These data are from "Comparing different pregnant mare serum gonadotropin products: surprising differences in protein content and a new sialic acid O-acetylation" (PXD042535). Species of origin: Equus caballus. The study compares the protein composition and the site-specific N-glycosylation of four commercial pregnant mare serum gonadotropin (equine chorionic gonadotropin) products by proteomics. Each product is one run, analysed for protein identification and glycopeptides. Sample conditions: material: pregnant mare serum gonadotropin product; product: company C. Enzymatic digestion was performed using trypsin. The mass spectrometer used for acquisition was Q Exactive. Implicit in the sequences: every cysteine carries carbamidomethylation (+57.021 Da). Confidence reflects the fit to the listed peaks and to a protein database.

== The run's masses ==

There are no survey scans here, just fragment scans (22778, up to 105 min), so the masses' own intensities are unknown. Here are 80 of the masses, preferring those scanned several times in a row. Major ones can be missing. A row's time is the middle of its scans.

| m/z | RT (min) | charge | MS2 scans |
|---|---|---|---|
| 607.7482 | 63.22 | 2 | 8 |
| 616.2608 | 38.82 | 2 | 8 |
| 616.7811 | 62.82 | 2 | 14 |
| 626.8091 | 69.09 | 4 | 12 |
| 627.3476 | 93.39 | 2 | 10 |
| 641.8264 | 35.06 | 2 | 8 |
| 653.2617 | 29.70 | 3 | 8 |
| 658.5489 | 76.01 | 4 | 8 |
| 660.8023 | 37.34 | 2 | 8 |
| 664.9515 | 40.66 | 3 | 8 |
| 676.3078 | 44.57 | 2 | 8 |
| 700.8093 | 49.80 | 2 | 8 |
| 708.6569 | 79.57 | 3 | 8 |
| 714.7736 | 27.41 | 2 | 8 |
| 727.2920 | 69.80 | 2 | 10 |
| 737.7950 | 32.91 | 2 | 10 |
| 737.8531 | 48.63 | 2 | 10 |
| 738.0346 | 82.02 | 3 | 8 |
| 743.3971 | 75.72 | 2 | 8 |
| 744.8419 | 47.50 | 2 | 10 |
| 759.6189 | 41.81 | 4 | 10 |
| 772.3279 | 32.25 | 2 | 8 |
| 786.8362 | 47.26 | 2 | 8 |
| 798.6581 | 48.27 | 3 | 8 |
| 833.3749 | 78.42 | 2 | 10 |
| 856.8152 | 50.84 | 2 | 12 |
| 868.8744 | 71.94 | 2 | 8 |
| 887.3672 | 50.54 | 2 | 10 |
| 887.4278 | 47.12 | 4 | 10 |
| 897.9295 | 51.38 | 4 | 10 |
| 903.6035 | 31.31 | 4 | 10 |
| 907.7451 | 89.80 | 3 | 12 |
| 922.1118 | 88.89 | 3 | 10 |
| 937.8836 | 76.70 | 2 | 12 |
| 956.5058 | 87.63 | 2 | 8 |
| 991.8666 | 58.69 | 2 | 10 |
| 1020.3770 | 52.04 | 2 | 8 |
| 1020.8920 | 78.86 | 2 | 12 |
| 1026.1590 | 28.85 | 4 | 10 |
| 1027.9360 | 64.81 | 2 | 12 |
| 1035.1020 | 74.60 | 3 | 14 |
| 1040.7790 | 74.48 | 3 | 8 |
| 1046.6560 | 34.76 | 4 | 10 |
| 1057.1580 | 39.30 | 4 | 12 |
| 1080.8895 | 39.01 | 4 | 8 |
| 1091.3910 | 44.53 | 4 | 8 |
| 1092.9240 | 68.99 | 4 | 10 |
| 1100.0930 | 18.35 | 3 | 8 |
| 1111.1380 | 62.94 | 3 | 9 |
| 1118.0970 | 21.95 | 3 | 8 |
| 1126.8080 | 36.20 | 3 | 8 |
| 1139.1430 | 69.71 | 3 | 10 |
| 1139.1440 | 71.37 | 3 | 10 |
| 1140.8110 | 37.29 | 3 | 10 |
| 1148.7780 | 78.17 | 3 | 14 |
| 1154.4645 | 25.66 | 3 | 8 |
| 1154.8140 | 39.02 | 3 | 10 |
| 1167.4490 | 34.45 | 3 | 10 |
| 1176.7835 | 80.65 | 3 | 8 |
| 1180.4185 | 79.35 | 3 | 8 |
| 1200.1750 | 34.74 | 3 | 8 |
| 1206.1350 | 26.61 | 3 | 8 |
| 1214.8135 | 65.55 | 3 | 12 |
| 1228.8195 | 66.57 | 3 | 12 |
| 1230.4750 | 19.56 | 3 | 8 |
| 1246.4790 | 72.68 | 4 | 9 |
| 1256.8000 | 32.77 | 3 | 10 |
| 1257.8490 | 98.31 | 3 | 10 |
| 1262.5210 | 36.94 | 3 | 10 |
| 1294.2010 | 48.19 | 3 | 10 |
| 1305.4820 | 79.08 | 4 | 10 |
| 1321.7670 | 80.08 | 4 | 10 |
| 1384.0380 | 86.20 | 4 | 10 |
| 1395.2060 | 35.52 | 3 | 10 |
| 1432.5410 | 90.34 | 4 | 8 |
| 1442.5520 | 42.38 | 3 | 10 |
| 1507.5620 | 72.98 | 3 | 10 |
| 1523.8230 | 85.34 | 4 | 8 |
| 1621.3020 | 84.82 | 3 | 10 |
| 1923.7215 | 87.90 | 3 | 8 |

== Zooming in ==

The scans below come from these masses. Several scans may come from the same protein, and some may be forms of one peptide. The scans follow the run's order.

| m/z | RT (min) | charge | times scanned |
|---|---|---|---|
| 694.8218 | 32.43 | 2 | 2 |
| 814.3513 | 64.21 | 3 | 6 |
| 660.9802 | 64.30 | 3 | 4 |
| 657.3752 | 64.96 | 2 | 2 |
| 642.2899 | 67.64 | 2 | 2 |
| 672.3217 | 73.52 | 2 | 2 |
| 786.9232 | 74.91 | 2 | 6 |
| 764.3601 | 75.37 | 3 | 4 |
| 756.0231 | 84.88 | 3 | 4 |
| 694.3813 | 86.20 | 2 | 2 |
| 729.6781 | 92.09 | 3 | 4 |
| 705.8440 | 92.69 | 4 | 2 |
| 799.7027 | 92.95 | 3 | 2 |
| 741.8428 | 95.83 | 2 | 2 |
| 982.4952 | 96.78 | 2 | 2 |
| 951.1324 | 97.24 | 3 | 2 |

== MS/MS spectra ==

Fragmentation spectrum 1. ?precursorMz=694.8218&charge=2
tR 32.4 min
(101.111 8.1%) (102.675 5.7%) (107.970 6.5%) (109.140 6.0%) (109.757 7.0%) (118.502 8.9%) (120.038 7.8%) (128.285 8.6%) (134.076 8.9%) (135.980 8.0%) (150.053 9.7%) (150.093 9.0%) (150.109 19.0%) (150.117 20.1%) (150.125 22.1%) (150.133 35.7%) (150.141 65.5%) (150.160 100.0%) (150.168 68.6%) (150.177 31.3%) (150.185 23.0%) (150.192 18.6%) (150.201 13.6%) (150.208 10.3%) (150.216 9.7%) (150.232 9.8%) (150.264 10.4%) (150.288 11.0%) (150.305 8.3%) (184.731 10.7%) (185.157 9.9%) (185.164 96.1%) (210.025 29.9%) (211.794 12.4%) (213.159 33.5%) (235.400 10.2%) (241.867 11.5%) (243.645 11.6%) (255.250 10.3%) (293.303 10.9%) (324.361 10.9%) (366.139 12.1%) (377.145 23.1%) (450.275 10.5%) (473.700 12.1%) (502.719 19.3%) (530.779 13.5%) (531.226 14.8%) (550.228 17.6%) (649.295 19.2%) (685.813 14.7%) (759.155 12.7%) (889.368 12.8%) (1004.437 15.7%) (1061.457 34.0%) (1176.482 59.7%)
Suggested sequence: VLDGPEEVECNK
Posterior probability: 0.80
Other contenders: anything else (prob. 0.20)
Fragment annotation: a2 at 185.164; y10 at 1176.482; y9 at 1061.457; b2 at 213.159; y8 2+ at 502.719; y5 at 649.295; y4 at 550.228; y8 at 1004.437; y9 2+ at 531.226; prec-H2O 2+ at 685.813; y7-H2O at 889.368

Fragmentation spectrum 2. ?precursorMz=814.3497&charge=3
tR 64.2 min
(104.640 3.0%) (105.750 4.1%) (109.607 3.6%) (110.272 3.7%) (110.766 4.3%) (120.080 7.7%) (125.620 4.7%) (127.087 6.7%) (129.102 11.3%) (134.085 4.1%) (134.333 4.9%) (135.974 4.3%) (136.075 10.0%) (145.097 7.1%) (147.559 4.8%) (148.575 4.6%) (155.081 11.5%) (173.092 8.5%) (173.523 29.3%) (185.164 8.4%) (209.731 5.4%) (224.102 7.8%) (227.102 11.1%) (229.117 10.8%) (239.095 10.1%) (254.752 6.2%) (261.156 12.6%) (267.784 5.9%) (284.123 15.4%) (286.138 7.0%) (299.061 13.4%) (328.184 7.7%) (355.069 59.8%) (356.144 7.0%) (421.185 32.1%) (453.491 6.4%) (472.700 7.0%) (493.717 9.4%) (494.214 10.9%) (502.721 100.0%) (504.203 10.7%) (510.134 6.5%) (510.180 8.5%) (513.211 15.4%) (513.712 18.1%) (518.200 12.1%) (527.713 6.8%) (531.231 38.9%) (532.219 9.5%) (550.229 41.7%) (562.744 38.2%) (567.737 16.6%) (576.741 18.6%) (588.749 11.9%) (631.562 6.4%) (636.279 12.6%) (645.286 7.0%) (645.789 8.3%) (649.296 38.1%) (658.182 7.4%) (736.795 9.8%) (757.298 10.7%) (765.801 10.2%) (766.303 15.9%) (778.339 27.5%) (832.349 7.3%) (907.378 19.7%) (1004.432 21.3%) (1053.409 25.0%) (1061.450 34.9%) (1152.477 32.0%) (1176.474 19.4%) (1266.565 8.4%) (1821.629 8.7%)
Suggested sequence: ATFGCHDTYVLDGPEEVECNK
Posterior probability: 0.99
Other contenders: none in contention
Fragment annotation: y8 2+ at 502.721; y4 at 550.229; y9 2+ at 531.231; y5 at 649.296; y9 at 1061.450; y3 at 421.185; b10 at 1152.477; y6 at 778.339; b9 at 1053.409; y8 at 1004.432; y7 at 907.378; y10 at 1176.474; b10 2+ at 576.741; b10-H2O 2+ at 567.737; internal GPE at 284.123; y2 at 261.156; y11-H2O 2+ at 636.279; b9-H2O 2+ at 518.200; y10 2+ at 588.749; b2-H2O at 155.081; y1-H2O at 129.102; internal PE at 227.102; y8-H2O 2+ isotope at 494.214; internal LD at 229.117; Y immonium at 136.075; y4-H2O at 532.219; y8-H2O 2+ at 493.717; b2 at 173.092; y11 2+ isotope at 645.789; F immonium at 120.080; internal VLD at 328.184; b15 2+ at 832.349; a2 at 145.097; internal PEE at 356.144; y11 2+ at 645.286; internal LDG at 286.138

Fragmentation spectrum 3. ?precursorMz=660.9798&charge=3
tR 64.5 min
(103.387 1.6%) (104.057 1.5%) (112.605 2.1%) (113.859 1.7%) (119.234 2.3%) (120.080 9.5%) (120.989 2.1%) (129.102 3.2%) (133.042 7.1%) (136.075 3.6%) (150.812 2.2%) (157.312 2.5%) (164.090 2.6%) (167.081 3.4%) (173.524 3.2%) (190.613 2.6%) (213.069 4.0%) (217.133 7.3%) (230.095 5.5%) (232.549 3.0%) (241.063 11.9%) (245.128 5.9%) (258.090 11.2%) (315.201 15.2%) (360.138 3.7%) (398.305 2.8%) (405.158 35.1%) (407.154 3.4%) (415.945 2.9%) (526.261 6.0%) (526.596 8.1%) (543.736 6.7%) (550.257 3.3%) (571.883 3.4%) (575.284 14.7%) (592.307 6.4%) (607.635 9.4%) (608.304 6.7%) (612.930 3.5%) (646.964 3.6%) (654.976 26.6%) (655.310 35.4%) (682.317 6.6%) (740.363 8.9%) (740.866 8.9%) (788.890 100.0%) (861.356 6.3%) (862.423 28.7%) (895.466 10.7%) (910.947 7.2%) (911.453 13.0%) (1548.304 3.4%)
Suggested sequence: CPFPSRPEN[Deamidated]GFVNYPAK
Posterior probability: 0.85
Other contenders: anything else (prob. 0.15)
Fragment annotation: y14 2+ at 788.890; prec-NH3 3+ at 655.310; b3 at 405.158; y15 2+ at 862.423; prec-H2O 3+ at 654.976; y3 at 315.201; y5-NH3 at 575.284; y16 2+ isotope at 911.453; b2 at 258.090; y8 at 895.466; F immonium at 120.080; y16 3+ at 607.635; y13 2+ isotope at 740.866; y13 2+ at 740.363; y14 3+ isotope at 526.596; internal PF-CO at 217.133; y16 2+ at 910.947; a1 at 133.042; b9 2+ at 543.736; internal PSRPEN[Deamidated] at 682.317; y5 at 592.307; y14 3+ at 526.261; internal PF at 245.128; a2 at 230.095; Y immonium at 136.075; y1-H2O at 129.102

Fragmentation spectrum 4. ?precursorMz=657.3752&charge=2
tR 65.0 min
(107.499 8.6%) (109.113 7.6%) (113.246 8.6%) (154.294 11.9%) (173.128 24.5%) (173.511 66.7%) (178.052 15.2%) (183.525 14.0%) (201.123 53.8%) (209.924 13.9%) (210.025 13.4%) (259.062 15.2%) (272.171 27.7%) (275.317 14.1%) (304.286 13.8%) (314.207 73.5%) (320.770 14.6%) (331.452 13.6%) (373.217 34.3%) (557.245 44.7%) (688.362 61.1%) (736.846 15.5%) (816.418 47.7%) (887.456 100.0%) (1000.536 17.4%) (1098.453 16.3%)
Suggested sequence: SLLLAQSEVTPR
Posterior probability: 0.99
Other contenders: none in contention
Fragment annotation: y8 at 887.456; b3 at 314.207; y6 at 688.362; b2 at 201.123; y7 at 816.418; y3 at 373.217; y2 at 272.171; a2 at 173.128; y9 at 1000.536

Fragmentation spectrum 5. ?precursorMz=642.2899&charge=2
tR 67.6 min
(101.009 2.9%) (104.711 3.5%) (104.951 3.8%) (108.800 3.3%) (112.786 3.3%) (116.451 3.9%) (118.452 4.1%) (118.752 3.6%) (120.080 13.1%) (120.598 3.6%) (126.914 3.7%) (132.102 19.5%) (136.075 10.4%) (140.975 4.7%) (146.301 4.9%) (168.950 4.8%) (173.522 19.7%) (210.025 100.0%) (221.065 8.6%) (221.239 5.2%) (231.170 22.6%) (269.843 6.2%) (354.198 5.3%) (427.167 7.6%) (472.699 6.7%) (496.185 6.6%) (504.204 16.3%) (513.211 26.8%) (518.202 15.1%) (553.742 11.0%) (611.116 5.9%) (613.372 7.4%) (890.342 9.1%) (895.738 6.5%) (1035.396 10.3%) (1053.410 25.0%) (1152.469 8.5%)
Suggested sequence: ATFGCHDTYVL
Posterior probability: 0.60
Other contenders: anything else (prob. 0.40)
Fragment annotation: b9 at 1053.410; y2 at 231.170; y1 at 132.102; b9-H2O 2+ at 518.202; F immonium at 120.080; Y immonium at 136.075; b9-H2O at 1035.396; b8 at 890.342; b10 at 1152.469

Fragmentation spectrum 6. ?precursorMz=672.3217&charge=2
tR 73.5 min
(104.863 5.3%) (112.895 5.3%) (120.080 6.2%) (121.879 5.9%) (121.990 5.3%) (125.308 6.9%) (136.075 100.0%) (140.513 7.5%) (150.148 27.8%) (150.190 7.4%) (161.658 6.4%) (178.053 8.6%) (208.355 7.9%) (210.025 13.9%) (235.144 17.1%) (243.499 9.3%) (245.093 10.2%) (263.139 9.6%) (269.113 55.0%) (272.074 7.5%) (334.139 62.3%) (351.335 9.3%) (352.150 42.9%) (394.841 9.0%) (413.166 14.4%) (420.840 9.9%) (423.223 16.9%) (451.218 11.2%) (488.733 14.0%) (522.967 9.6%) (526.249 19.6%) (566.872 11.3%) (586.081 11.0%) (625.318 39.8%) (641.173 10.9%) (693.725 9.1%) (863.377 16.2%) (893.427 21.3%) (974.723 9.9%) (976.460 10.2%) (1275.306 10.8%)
Suggested sequence: TSYVPGEEIVYS
Posterior probability: 0.90
Other contenders: none in contention
Fragment annotation: Y immonium at 136.075; b3-H2O at 334.139; y2 at 269.113; b3 at 352.150; internal PGEEIV at 625.318; y8 at 893.427; internal PGEEI at 526.249; internal YV-CO at 235.144; a4 at 423.223; b8 at 863.377; internal PGEE at 413.166; b4 at 451.218; b9 at 976.460; internal YV at 263.139

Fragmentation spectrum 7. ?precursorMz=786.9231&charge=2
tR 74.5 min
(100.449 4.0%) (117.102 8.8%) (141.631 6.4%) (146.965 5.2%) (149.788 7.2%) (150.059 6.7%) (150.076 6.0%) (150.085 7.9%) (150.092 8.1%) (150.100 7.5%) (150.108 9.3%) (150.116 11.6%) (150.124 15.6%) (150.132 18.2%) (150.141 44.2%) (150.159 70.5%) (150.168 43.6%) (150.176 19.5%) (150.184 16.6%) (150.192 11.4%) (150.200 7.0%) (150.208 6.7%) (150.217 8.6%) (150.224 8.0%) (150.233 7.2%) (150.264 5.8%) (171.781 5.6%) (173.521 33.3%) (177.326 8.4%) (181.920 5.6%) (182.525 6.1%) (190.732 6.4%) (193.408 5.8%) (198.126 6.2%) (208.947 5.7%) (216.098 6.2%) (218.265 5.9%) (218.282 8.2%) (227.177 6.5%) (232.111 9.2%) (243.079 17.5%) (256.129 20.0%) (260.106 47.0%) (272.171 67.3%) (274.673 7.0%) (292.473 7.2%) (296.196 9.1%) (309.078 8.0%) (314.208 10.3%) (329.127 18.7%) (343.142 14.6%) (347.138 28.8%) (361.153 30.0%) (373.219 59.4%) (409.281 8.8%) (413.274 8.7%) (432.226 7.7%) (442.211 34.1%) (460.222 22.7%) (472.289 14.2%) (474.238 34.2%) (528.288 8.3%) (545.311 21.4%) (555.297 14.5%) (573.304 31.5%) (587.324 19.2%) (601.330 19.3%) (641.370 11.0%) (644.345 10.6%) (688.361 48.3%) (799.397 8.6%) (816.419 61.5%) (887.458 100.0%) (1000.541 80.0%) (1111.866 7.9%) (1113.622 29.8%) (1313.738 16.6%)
Compared with scan 4, this peptide measures about 259.10 Da heavier. The peaks in common include that scan's y2, y3, y6, y7, y8 and y9. Shifted by that mass: that scan's b2 to 460.222 (b4 here), b3 to 573.304 (b5 here).
Suggested sequence: VCSLLLAQSEVTPR
Posterior probability: 0.99
Other contenders: none in contention
Fragment annotation: y8 at 887.458; y9 at 1000.541; y2 at 272.171; y7 at 816.419; y3 at 373.219; y6 at 688.361; b2 at 260.106; internal CSLL at 474.238; b4-H2O at 442.211; b5 at 573.304; internal CSL at 361.153; y10 at 1113.622; b3 at 347.138; b4 at 460.222; a5 at 545.311; y5 at 601.330; b3-H2O at 329.127; y12 at 1313.738; internal CSL-H2O at 343.142; b5-H2O at 555.297; y4 at 472.289; internal SLL at 314.208; a2 at 232.111; internal SLL-H2O at 296.196; y7-NH3 at 799.397; a4 at 432.226; internal LL at 227.177; internal QS at 216.098

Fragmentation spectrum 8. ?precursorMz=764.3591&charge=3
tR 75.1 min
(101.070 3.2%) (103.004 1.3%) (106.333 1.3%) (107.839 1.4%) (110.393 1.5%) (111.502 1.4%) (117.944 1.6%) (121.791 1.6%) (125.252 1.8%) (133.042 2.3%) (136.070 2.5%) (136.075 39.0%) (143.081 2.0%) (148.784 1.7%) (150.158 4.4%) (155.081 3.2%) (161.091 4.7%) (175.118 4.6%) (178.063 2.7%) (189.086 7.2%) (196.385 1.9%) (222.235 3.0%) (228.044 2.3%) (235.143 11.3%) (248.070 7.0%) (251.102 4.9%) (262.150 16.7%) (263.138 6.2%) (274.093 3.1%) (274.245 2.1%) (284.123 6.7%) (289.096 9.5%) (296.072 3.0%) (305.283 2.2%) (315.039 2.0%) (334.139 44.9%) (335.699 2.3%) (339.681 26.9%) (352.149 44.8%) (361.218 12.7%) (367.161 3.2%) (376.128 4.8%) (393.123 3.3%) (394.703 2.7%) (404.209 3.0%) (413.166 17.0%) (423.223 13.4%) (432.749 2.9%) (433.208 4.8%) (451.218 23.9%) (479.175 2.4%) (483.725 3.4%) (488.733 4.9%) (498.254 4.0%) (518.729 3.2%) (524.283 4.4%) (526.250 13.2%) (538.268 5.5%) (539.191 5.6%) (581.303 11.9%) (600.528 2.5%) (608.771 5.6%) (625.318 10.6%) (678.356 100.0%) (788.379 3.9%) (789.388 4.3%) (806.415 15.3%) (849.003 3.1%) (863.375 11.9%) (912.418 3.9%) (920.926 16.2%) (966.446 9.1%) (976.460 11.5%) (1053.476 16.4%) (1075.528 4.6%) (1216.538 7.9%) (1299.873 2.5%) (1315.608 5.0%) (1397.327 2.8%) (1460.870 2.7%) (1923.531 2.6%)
Compared with scan 6, this peptide measures about 947.43 Da heavier. Shared peaks include that scan's b3, b4, b8 and b9. Shifted by that mass: scan 6's y2 to 1216.538 (y10 here).
Suggested sequence: TSYVPGEEIVYSCQPGYVSR
Posterior probability: 0.99
Other contenders: none in contention
Fragment annotation: y6 at 678.356; b3-H2O at 334.139; b3 at 352.149; Y immonium at 136.075; y6 2+ at 339.681; b4 at 451.218; internal PGEE at 413.166; y2 at 262.150; y9 at 1053.476; y16 2+ at 920.926; y7 at 806.415; a4 at 423.223; internal PGEEI at 526.250; y3 at 361.218; y5 at 581.303; b8 at 863.375; b9 at 976.460; internal YV-CO at 235.143; internal PGEEIV at 625.318; internal CQ at 289.096; y8 at 966.446; y10 at 1216.538; b2 at 189.086; internal SC at 248.070; internal PGE at 284.123; internal YV at 263.138; internal YSCQ at 539.191; y10 2+ at 608.771; y11 at 1315.608; internal SY at 251.102; internal SCQ at 376.128; b4-H2O at 433.208; a2 at 161.091; b10 at 1075.528; y1 at 175.118; y4 at 524.283; y7-NH3 at 789.388; y16-NH3 2+ at 912.418; y8 2+ at 483.725; Q immonium at 101.070; y9-NH3 2+ at 518.729; internal PG at 155.081; y7-H2O 2+ at 394.703; C(cam) immonium at 133.042

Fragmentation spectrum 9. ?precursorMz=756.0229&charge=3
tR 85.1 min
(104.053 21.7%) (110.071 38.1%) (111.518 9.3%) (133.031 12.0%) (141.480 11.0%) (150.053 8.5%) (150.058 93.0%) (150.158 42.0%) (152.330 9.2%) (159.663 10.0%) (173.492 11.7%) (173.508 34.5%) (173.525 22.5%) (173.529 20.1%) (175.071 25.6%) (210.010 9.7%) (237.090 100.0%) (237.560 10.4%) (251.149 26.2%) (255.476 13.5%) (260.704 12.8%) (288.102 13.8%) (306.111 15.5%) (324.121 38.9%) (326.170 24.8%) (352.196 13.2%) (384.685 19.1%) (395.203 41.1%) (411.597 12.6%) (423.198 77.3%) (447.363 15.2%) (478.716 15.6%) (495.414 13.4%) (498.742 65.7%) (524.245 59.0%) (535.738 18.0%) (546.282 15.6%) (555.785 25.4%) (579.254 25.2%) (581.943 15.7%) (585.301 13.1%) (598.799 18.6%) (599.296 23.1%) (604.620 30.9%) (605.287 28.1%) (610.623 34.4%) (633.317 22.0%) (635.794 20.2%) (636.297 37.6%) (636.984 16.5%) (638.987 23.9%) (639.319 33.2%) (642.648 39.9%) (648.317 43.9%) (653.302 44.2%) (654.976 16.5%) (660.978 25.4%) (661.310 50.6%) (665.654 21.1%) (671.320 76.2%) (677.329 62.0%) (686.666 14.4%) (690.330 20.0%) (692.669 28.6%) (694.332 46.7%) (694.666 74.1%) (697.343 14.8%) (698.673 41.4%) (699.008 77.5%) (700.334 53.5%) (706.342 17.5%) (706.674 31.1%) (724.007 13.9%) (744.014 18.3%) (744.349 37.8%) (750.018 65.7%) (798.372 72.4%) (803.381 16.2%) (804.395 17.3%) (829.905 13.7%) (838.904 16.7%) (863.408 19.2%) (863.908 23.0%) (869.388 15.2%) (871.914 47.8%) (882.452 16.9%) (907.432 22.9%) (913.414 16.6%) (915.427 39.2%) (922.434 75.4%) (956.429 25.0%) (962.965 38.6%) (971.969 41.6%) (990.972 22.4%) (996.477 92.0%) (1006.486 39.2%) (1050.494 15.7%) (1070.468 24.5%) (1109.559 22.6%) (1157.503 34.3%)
Suggested sequence: GDIHTFPLDLSNSAHHSLSSM
Posterior probability: 0.99
Other contenders: none in contention
Fragment annotation: y2 at 237.090; y1 at 150.058; b9 at 996.477; y19 3+ isotope at 699.008; b4 at 423.198; b6 at 671.320; y17 2+ at 922.434; b9 2+ at 498.742; prec-H2O 3+ at 750.018; b5 at 524.245; y18 3+ isotope at 661.310; b16 2+ at 871.914; b6-H2O at 653.302; b18 2+ at 971.969; y19 3+ at 698.673; a4 at 395.203; b19-H2O 2+ at 1006.486; b17 2+ at 915.427; y3 at 324.121; b18-H2O 2+ at 962.965; H immonium at 110.071; y11 at 1157.503; internal IH at 251.149; internal SS at 175.071; y18 3+ at 660.978; y11 2+ at 579.254; y9 at 956.429; internal PLD at 326.170; y10 at 1070.468; b11 2+ isotope at 599.296; b16-NH3 2+ isotope at 863.908; b10 at 1109.559; y18 2+ at 990.972; M immonium at 104.053; y12 2+ at 635.794; b13-H2O 2+ at 690.330; b16-NH3 2+ at 863.408; b7 2+ at 384.685; b11 2+ at 598.799; y10 2+ at 535.738; b15 2+ at 803.381; b20-NH3 2+ at 1050.494; b10-H2O 2+ at 546.282; y9 2+ at 478.716; y3-H2O at 306.111; y8 at 869.388; internal IHT at 352.196

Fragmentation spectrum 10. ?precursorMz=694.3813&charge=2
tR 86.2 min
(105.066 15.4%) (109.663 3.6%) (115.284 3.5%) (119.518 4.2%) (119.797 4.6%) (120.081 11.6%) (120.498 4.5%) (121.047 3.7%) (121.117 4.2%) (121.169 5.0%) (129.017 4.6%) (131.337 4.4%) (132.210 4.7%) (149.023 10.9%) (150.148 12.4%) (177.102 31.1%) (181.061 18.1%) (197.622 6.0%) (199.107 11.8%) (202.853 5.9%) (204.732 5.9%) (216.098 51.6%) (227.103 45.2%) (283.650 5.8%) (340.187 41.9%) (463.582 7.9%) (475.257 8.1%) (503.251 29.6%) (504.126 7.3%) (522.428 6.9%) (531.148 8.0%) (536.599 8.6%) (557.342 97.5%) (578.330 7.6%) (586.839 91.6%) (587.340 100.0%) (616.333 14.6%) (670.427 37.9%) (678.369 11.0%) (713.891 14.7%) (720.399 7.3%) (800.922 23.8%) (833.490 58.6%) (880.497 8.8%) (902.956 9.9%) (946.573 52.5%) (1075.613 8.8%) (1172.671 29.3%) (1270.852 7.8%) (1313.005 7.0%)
Suggested sequence: SQPELYIPSVVR
Posterior probability: 0.99
Other contenders: none in contention
Fragment annotation: y10 2+ isotope at 587.340; y5 at 557.342; y10 2+ at 586.839; y7 at 833.490; y8 at 946.573; b2 at 216.098; internal PE at 227.103; internal PEL at 340.187; y6 at 670.427; internal PELY at 503.251; y10 at 1172.671; internal PELYI at 616.333; internal PE-CO at 199.107; y9 at 1075.613; y10-NH3 2+ at 578.330

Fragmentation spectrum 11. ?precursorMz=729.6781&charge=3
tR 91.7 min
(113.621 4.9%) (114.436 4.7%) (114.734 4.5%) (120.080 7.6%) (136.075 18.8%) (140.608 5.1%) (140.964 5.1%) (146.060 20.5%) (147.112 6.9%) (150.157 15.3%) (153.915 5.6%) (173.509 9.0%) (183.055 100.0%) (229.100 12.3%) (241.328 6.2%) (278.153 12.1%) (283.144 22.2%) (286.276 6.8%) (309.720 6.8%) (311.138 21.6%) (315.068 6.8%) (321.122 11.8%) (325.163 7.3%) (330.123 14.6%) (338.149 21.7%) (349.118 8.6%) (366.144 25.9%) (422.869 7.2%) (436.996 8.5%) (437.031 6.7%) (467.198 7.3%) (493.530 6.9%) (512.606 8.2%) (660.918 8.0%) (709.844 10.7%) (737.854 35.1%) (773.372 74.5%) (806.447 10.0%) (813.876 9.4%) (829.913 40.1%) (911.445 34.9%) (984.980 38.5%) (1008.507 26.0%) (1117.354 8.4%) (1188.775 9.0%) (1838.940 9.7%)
Suggested sequence: unknown

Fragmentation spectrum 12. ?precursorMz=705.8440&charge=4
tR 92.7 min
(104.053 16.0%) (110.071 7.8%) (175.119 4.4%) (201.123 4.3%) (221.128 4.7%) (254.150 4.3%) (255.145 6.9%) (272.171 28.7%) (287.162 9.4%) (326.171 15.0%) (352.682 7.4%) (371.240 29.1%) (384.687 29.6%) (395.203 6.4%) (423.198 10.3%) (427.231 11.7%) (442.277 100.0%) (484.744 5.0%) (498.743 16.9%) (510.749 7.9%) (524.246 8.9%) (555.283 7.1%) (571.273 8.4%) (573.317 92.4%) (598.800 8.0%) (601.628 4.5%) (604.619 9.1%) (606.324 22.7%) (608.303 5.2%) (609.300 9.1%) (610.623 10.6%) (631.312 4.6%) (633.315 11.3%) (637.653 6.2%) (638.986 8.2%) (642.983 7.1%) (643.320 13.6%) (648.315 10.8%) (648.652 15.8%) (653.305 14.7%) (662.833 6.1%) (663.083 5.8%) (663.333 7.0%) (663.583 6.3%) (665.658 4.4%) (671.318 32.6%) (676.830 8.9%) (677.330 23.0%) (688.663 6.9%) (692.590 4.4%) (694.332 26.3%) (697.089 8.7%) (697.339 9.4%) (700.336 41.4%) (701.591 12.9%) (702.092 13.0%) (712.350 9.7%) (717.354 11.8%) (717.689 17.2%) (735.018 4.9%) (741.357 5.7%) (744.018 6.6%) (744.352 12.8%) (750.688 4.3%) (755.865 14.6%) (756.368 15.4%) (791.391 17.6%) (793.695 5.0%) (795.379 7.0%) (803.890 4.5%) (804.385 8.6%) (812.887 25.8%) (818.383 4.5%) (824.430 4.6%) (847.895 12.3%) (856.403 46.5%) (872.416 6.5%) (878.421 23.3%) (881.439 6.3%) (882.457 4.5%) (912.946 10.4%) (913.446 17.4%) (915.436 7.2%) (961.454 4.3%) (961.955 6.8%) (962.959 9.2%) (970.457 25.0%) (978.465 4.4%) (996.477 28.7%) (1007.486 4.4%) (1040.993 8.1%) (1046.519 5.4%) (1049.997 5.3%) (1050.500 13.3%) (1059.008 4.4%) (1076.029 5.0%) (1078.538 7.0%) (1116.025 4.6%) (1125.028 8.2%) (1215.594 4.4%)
Relative to scan 9, the neutral mass is about 554.30 Da heavier. Recurring here: that scan's b4, b5, b6, b7 2+, b9, b9 2+, b11 2+ and b17 2+. Shifted by that mass, divided by the ion's charge: scan 9's y2 to 791.391 (y7 here), y3 to 878.421 (y8 here), y9 2+ to 755.865 (y14 2+ here), y10 2+ to 812.887 (y15 2+ here), y11 2+ to 856.403 (y16 2+ here).
Suggested sequence: GDIHTFPLDLSNSAHHSLSSMMAVPR
Posterior probability: 0.99
Other contenders: none in contention
Fragment annotation: y4 at 442.277; y5 at 573.317; y16 2+ at 856.403; b6 at 671.318; b7 2+ at 384.687; y3 at 371.240; y2 at 272.171; b9 at 996.477; y15 2+ at 812.887; y18 2+ at 970.457; y8 at 878.421; b19 3+ at 677.330; y7 at 791.391; y17 2+ isotope at 913.446; y20 3+ isotope at 717.689; b9 2+ at 498.743; M immonium at 104.053; b18 3+ isotope at 648.652; y14 2+ isotope at 756.368; internal PLD at 326.171; b6-H2O at 653.305; y14 2+ at 755.865; a6 at 643.320; b20-NH3 2+ at 1050.500; prec-NH3 4+ at 701.591; y16-NH3 2+ at 847.895; y20 3+ at 717.354; b18 3+ at 648.315; b17 3+ at 610.623; y17 2+ at 912.946; b4 at 423.198; y13 2+ at 712.350; y5 2+ at 287.162; b18-H2O 2+ at 962.959; b5 at 524.246; y12 2+ at 676.830; y16 3+ at 571.273; b11 2+ at 598.800; H immonium at 110.071; y6 2+ at 352.682; b17 2+ at 915.436; b10 2+ at 555.283; y24 4+ 2nd isotope at 663.333; y10 at 1078.538; y2-NH3 at 255.145; y18-H2O 2+ isotope at 961.955; a4 at 395.203; y24 4+ 3rd isotope at 663.583; y24 4+ at 662.833; y24 4+ isotope at 663.083; b20-H2O 2+ at 1049.997; y11 2+ at 608.303; b22 3+ at 793.695; b20 2+ at 1059.008; y11 at 1215.594; b9-H2O at 978.465; y1 at 175.119; internal LS at 201.123; y18-H2O 2+ at 961.454

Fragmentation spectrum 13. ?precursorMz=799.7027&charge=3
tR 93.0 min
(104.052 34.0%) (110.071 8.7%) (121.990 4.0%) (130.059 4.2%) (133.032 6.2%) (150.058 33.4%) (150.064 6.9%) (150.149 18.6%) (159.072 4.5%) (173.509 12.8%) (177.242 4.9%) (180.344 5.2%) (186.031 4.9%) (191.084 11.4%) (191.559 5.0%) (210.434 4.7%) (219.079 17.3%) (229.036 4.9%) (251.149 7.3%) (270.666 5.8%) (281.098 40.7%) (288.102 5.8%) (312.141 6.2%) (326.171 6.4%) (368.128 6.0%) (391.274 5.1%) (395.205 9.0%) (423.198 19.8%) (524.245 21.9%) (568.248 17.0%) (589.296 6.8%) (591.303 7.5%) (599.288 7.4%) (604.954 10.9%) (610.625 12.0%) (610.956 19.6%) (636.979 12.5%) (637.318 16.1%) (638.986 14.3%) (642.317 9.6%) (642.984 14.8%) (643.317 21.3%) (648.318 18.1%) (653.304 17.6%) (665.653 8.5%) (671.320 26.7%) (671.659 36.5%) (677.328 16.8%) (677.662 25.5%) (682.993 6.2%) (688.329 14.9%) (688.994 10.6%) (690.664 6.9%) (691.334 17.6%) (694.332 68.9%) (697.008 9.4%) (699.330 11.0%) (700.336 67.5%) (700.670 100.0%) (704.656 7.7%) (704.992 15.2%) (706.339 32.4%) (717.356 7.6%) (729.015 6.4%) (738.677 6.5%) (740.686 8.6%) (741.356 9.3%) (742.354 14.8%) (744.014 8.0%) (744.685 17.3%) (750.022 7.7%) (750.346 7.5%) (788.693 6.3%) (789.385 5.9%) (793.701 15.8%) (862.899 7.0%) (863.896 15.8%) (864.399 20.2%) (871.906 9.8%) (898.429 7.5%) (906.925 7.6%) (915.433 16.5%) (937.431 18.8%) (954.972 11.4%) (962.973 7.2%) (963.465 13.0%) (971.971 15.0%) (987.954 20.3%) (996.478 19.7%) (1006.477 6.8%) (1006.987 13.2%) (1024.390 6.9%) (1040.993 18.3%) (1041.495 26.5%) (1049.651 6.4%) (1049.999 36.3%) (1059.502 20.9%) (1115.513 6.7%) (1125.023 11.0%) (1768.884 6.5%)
Compared with scan 9, the neutral mass is about 131.04 Da heavier. Shared peaks include scan 9's b4, b5, b9, b16 2+, b17 2+, b18 2+ and y1. Shifted by that mass, divided by the ion's charge: that scan's y2 to 368.128 (y3 here), y17 2+ to 987.954 (y18 2+ here), y18 3+ to 704.656 (y19 3+ here), y19 3+ to 742.354 (y20 3+ here).
Suggested sequence: GDIHTFPLDLSNSAHHSLSSMM
Posterior probability: 0.99
Other contenders: none in contention
Fragment annotation: y2 at 281.098; b20-H2O 2+ at 1049.999; M immonium at 104.052; y1 at 150.058; b5 at 524.245; y18 2+ at 987.954; y16 2+ isotope at 864.399; b4 at 423.198; b9 at 996.478; y17 2+ at 937.431; b6-H2O at 653.304; y5 at 568.248; b17 2+ at 915.433; prec-H2O 3+ at 793.701; y16 2+ at 863.896; y19 3+ isotope at 704.992; b18 2+ at 971.971; y20 3+ at 742.354; b19-H2O 2+ isotope at 1006.987; b18-NH3 2+ at 963.465; b13 2+ at 699.330; b16 2+ at 871.906; a4 at 395.205; H immonium at 110.071; y19 3+ at 704.656; b17-NH3 2+ at 906.925; b18-H2O 2+ at 962.973; b19-H2O 2+ at 1006.477; b21-H2O 2+ at 1115.513; internal PLD at 326.171; y3 at 368.128

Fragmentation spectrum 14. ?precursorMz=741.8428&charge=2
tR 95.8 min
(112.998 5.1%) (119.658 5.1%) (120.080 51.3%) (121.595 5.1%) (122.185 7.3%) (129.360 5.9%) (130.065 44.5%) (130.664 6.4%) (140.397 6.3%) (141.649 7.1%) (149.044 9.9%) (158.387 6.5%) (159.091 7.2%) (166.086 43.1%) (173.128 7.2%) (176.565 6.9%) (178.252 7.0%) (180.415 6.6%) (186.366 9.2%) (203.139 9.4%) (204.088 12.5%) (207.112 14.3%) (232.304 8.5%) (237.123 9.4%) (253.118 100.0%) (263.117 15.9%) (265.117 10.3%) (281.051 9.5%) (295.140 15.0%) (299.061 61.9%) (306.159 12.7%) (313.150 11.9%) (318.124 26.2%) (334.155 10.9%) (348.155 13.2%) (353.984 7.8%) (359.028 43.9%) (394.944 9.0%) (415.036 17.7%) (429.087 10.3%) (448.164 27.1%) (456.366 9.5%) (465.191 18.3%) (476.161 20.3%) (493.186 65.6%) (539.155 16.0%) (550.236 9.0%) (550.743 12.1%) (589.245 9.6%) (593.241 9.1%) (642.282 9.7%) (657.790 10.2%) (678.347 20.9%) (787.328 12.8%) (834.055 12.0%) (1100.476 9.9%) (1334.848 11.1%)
Suggested sequence: YTTFEYPNTISF
Posterior probability: 0.85
Other contenders: anything else (prob. 0.15)
Fragment annotation: y2 at 253.118; F immonium at 120.080; y1 at 166.086; y6 at 678.347; internal PNT-H2O at 295.140; b3-H2O at 348.155; b6-H2O at 787.328; internal PNT at 313.150; b2 at 265.117; b5 at 642.282; a2 at 237.123

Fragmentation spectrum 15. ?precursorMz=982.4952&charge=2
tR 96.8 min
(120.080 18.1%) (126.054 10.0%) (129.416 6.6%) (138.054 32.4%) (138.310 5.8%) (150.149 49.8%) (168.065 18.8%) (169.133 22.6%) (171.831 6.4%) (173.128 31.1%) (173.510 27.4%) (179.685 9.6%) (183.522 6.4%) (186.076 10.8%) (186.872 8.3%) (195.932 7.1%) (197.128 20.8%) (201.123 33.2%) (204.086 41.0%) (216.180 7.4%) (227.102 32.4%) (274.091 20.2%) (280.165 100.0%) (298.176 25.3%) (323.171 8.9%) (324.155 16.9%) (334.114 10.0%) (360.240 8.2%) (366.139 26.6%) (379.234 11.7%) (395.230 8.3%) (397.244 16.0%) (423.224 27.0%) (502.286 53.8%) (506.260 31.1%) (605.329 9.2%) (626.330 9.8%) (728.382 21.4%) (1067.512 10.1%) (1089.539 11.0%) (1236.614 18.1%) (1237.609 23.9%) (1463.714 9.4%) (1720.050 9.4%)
Suggested sequence: VPVGCLVSNYFPEPVTVS
Posterior probability: 0.90
Other contenders: none in contention
Fragment annotation: y5 at 502.286; b11 isotope at 1237.609; a2 at 169.133; y7 at 728.382; b2 at 197.128; b11 at 1236.614; F immonium at 120.080; b10 at 1089.539; b6 at 626.330

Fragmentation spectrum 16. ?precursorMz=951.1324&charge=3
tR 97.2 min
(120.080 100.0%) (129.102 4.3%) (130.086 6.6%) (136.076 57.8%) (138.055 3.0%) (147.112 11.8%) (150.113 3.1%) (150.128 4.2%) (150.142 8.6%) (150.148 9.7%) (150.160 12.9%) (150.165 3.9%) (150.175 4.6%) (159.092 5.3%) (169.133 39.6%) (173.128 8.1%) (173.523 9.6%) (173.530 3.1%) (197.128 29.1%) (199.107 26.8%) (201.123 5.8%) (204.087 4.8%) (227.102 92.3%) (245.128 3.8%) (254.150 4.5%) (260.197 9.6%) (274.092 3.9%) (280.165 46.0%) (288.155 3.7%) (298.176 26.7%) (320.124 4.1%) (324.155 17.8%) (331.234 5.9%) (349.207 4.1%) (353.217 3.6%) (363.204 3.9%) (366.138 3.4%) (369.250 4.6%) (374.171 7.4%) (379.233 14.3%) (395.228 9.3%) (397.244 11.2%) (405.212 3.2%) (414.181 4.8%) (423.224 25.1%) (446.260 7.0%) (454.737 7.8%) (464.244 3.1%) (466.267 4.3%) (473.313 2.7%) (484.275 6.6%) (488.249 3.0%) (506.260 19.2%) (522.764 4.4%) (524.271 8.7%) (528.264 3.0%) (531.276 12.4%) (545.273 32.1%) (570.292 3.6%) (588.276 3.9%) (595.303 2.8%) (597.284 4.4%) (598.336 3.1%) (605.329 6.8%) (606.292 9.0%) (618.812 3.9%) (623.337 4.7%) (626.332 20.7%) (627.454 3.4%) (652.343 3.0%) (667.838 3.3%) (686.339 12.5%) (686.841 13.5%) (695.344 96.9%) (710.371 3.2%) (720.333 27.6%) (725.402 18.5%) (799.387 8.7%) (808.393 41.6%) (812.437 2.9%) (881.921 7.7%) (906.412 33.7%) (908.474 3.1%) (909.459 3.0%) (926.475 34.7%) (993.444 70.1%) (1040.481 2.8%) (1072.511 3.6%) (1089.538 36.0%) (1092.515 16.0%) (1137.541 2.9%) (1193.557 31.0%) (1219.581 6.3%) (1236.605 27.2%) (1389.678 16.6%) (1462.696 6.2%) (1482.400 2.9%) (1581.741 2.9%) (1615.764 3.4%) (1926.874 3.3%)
Against scan 15, this peptide measures about 887.40 Da heavier. Recurring here: scan 15's b2, b6, b10 and b11. Moved by the same mass: that scan's y5 to 1389.678 (y12 here), y7 to 1615.764 (y14 here).
Suggested sequence: VPVGCLVSNYFPEPVTVSWNCDALK
Posterior probability: 0.98
Other contenders: none in contention
Fragment annotation: F immonium at 120.080; y12 2+ at 695.344; internal PE at 227.102; y8 at 993.444; Y immonium at 136.076; internal PVT-H2O at 280.165; y14 2+ at 808.393; a2 at 169.133; b10 at 1089.538; b9 at 926.475; y7 at 906.412; y10 at 1193.557; b2 at 197.128; y6 at 720.333; b11 at 1236.605; internal PE-CO at 199.107; internal PVT at 298.176; internal PEPV at 423.224; b6 at 626.332; b7 at 725.402; internal PEP at 324.155; y12 at 1389.678; y9 at 1092.515; y12-H2O 2+ isotope at 686.841; y12-H2O 2+ at 686.339; y1 at 147.112; internal PVTV at 397.244; y2 at 260.197; y5 at 606.292; y14-H2O 2+ at 799.387; internal PEPVT at 524.271; internal VT-CO at 173.128; y15 2+ at 881.921; internal FPE at 374.171; y4 at 446.260; internal PVTVS at 484.275; y1-NH3 at 130.086; b11-NH3 at 1219.581; b13 at 1462.696; y3 at 331.234; internal VT at 201.123; W immonium at 159.092; internal PVGC at 414.181; internal PEPVTV at 623.337; internal PVG at 254.150; y10 2+ at 597.284; y1-H2O at 129.102; y5-H2O at 588.276; internal FP at 245.128; internal TVS at 288.155; b10-NH3 at 1072.511; b4 at 353.217; y14 at 1615.764; a6 at 598.336; b8 at 812.437

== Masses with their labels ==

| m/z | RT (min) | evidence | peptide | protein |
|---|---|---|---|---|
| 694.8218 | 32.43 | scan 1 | VLDGPEEVECNK (uncertain) | APOH, if the peptide is right |
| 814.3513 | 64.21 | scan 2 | ATFGCHDTYVLDGPEEVECNK | APOH |
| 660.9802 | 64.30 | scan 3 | CPFPSRPEN[Deamidated]GFVNYPAK | APOH |
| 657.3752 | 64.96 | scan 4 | SLLLAQSEVTPR | CD34 |
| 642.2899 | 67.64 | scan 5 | ATFGCHDTYVL (uncertain) | APOH, if the peptide is right |
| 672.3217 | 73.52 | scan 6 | TSYVPGEEIVYS | APOH |
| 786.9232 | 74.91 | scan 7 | VCSLLLAQSEVTPR | CD34 |
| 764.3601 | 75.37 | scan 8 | TSYVPGEEIVYSCQPGYVSR | APOH |
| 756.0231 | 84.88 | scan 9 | GDIHTFPLDLSNSAHHSLSSM | IGHM |
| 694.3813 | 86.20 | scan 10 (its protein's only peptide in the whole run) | SQPELYIPSVVR | EVI2A (rests on one peptide) |
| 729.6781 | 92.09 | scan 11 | unknown | - |
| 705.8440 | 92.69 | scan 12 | GDIHTFPLDLSNSAHHSLSSMMAVPR | IGHM |
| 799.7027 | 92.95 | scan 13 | GDIHTFPLDLSNSAHHSLSSMM | IGHM |
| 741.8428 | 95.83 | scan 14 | YTTFEYPNTISF | APOH |
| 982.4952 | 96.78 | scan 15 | VPVGCLVSNYFPEPVTVS | IGHM |
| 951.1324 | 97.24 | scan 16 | VPVGCLVSNYFPEPVTVSWNCDALK | IGHM |

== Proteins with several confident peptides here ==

- Scans 2, 3, 6, 8 and 14: 5 peptides of Beta-2-glycoprotein 1 (APOH, F6Z041). These scans cover residues 39-58, 97-108, 205-221 and 230-250 of its 345 residues. Scans 1 and 5 may belong here too.
- Scans 4 and 7: 2 peptides of CD34 molecule (CD34, F6S1S0). These scans cover residues 222-235 of its 339 residues.
- Scans 9, 12, 13, 15 and 16: 5 peptides of Immunoglobulin heavy constant mu (IGHM, H9GZQ9). These scans cover residues 152-202 of its 525 residues.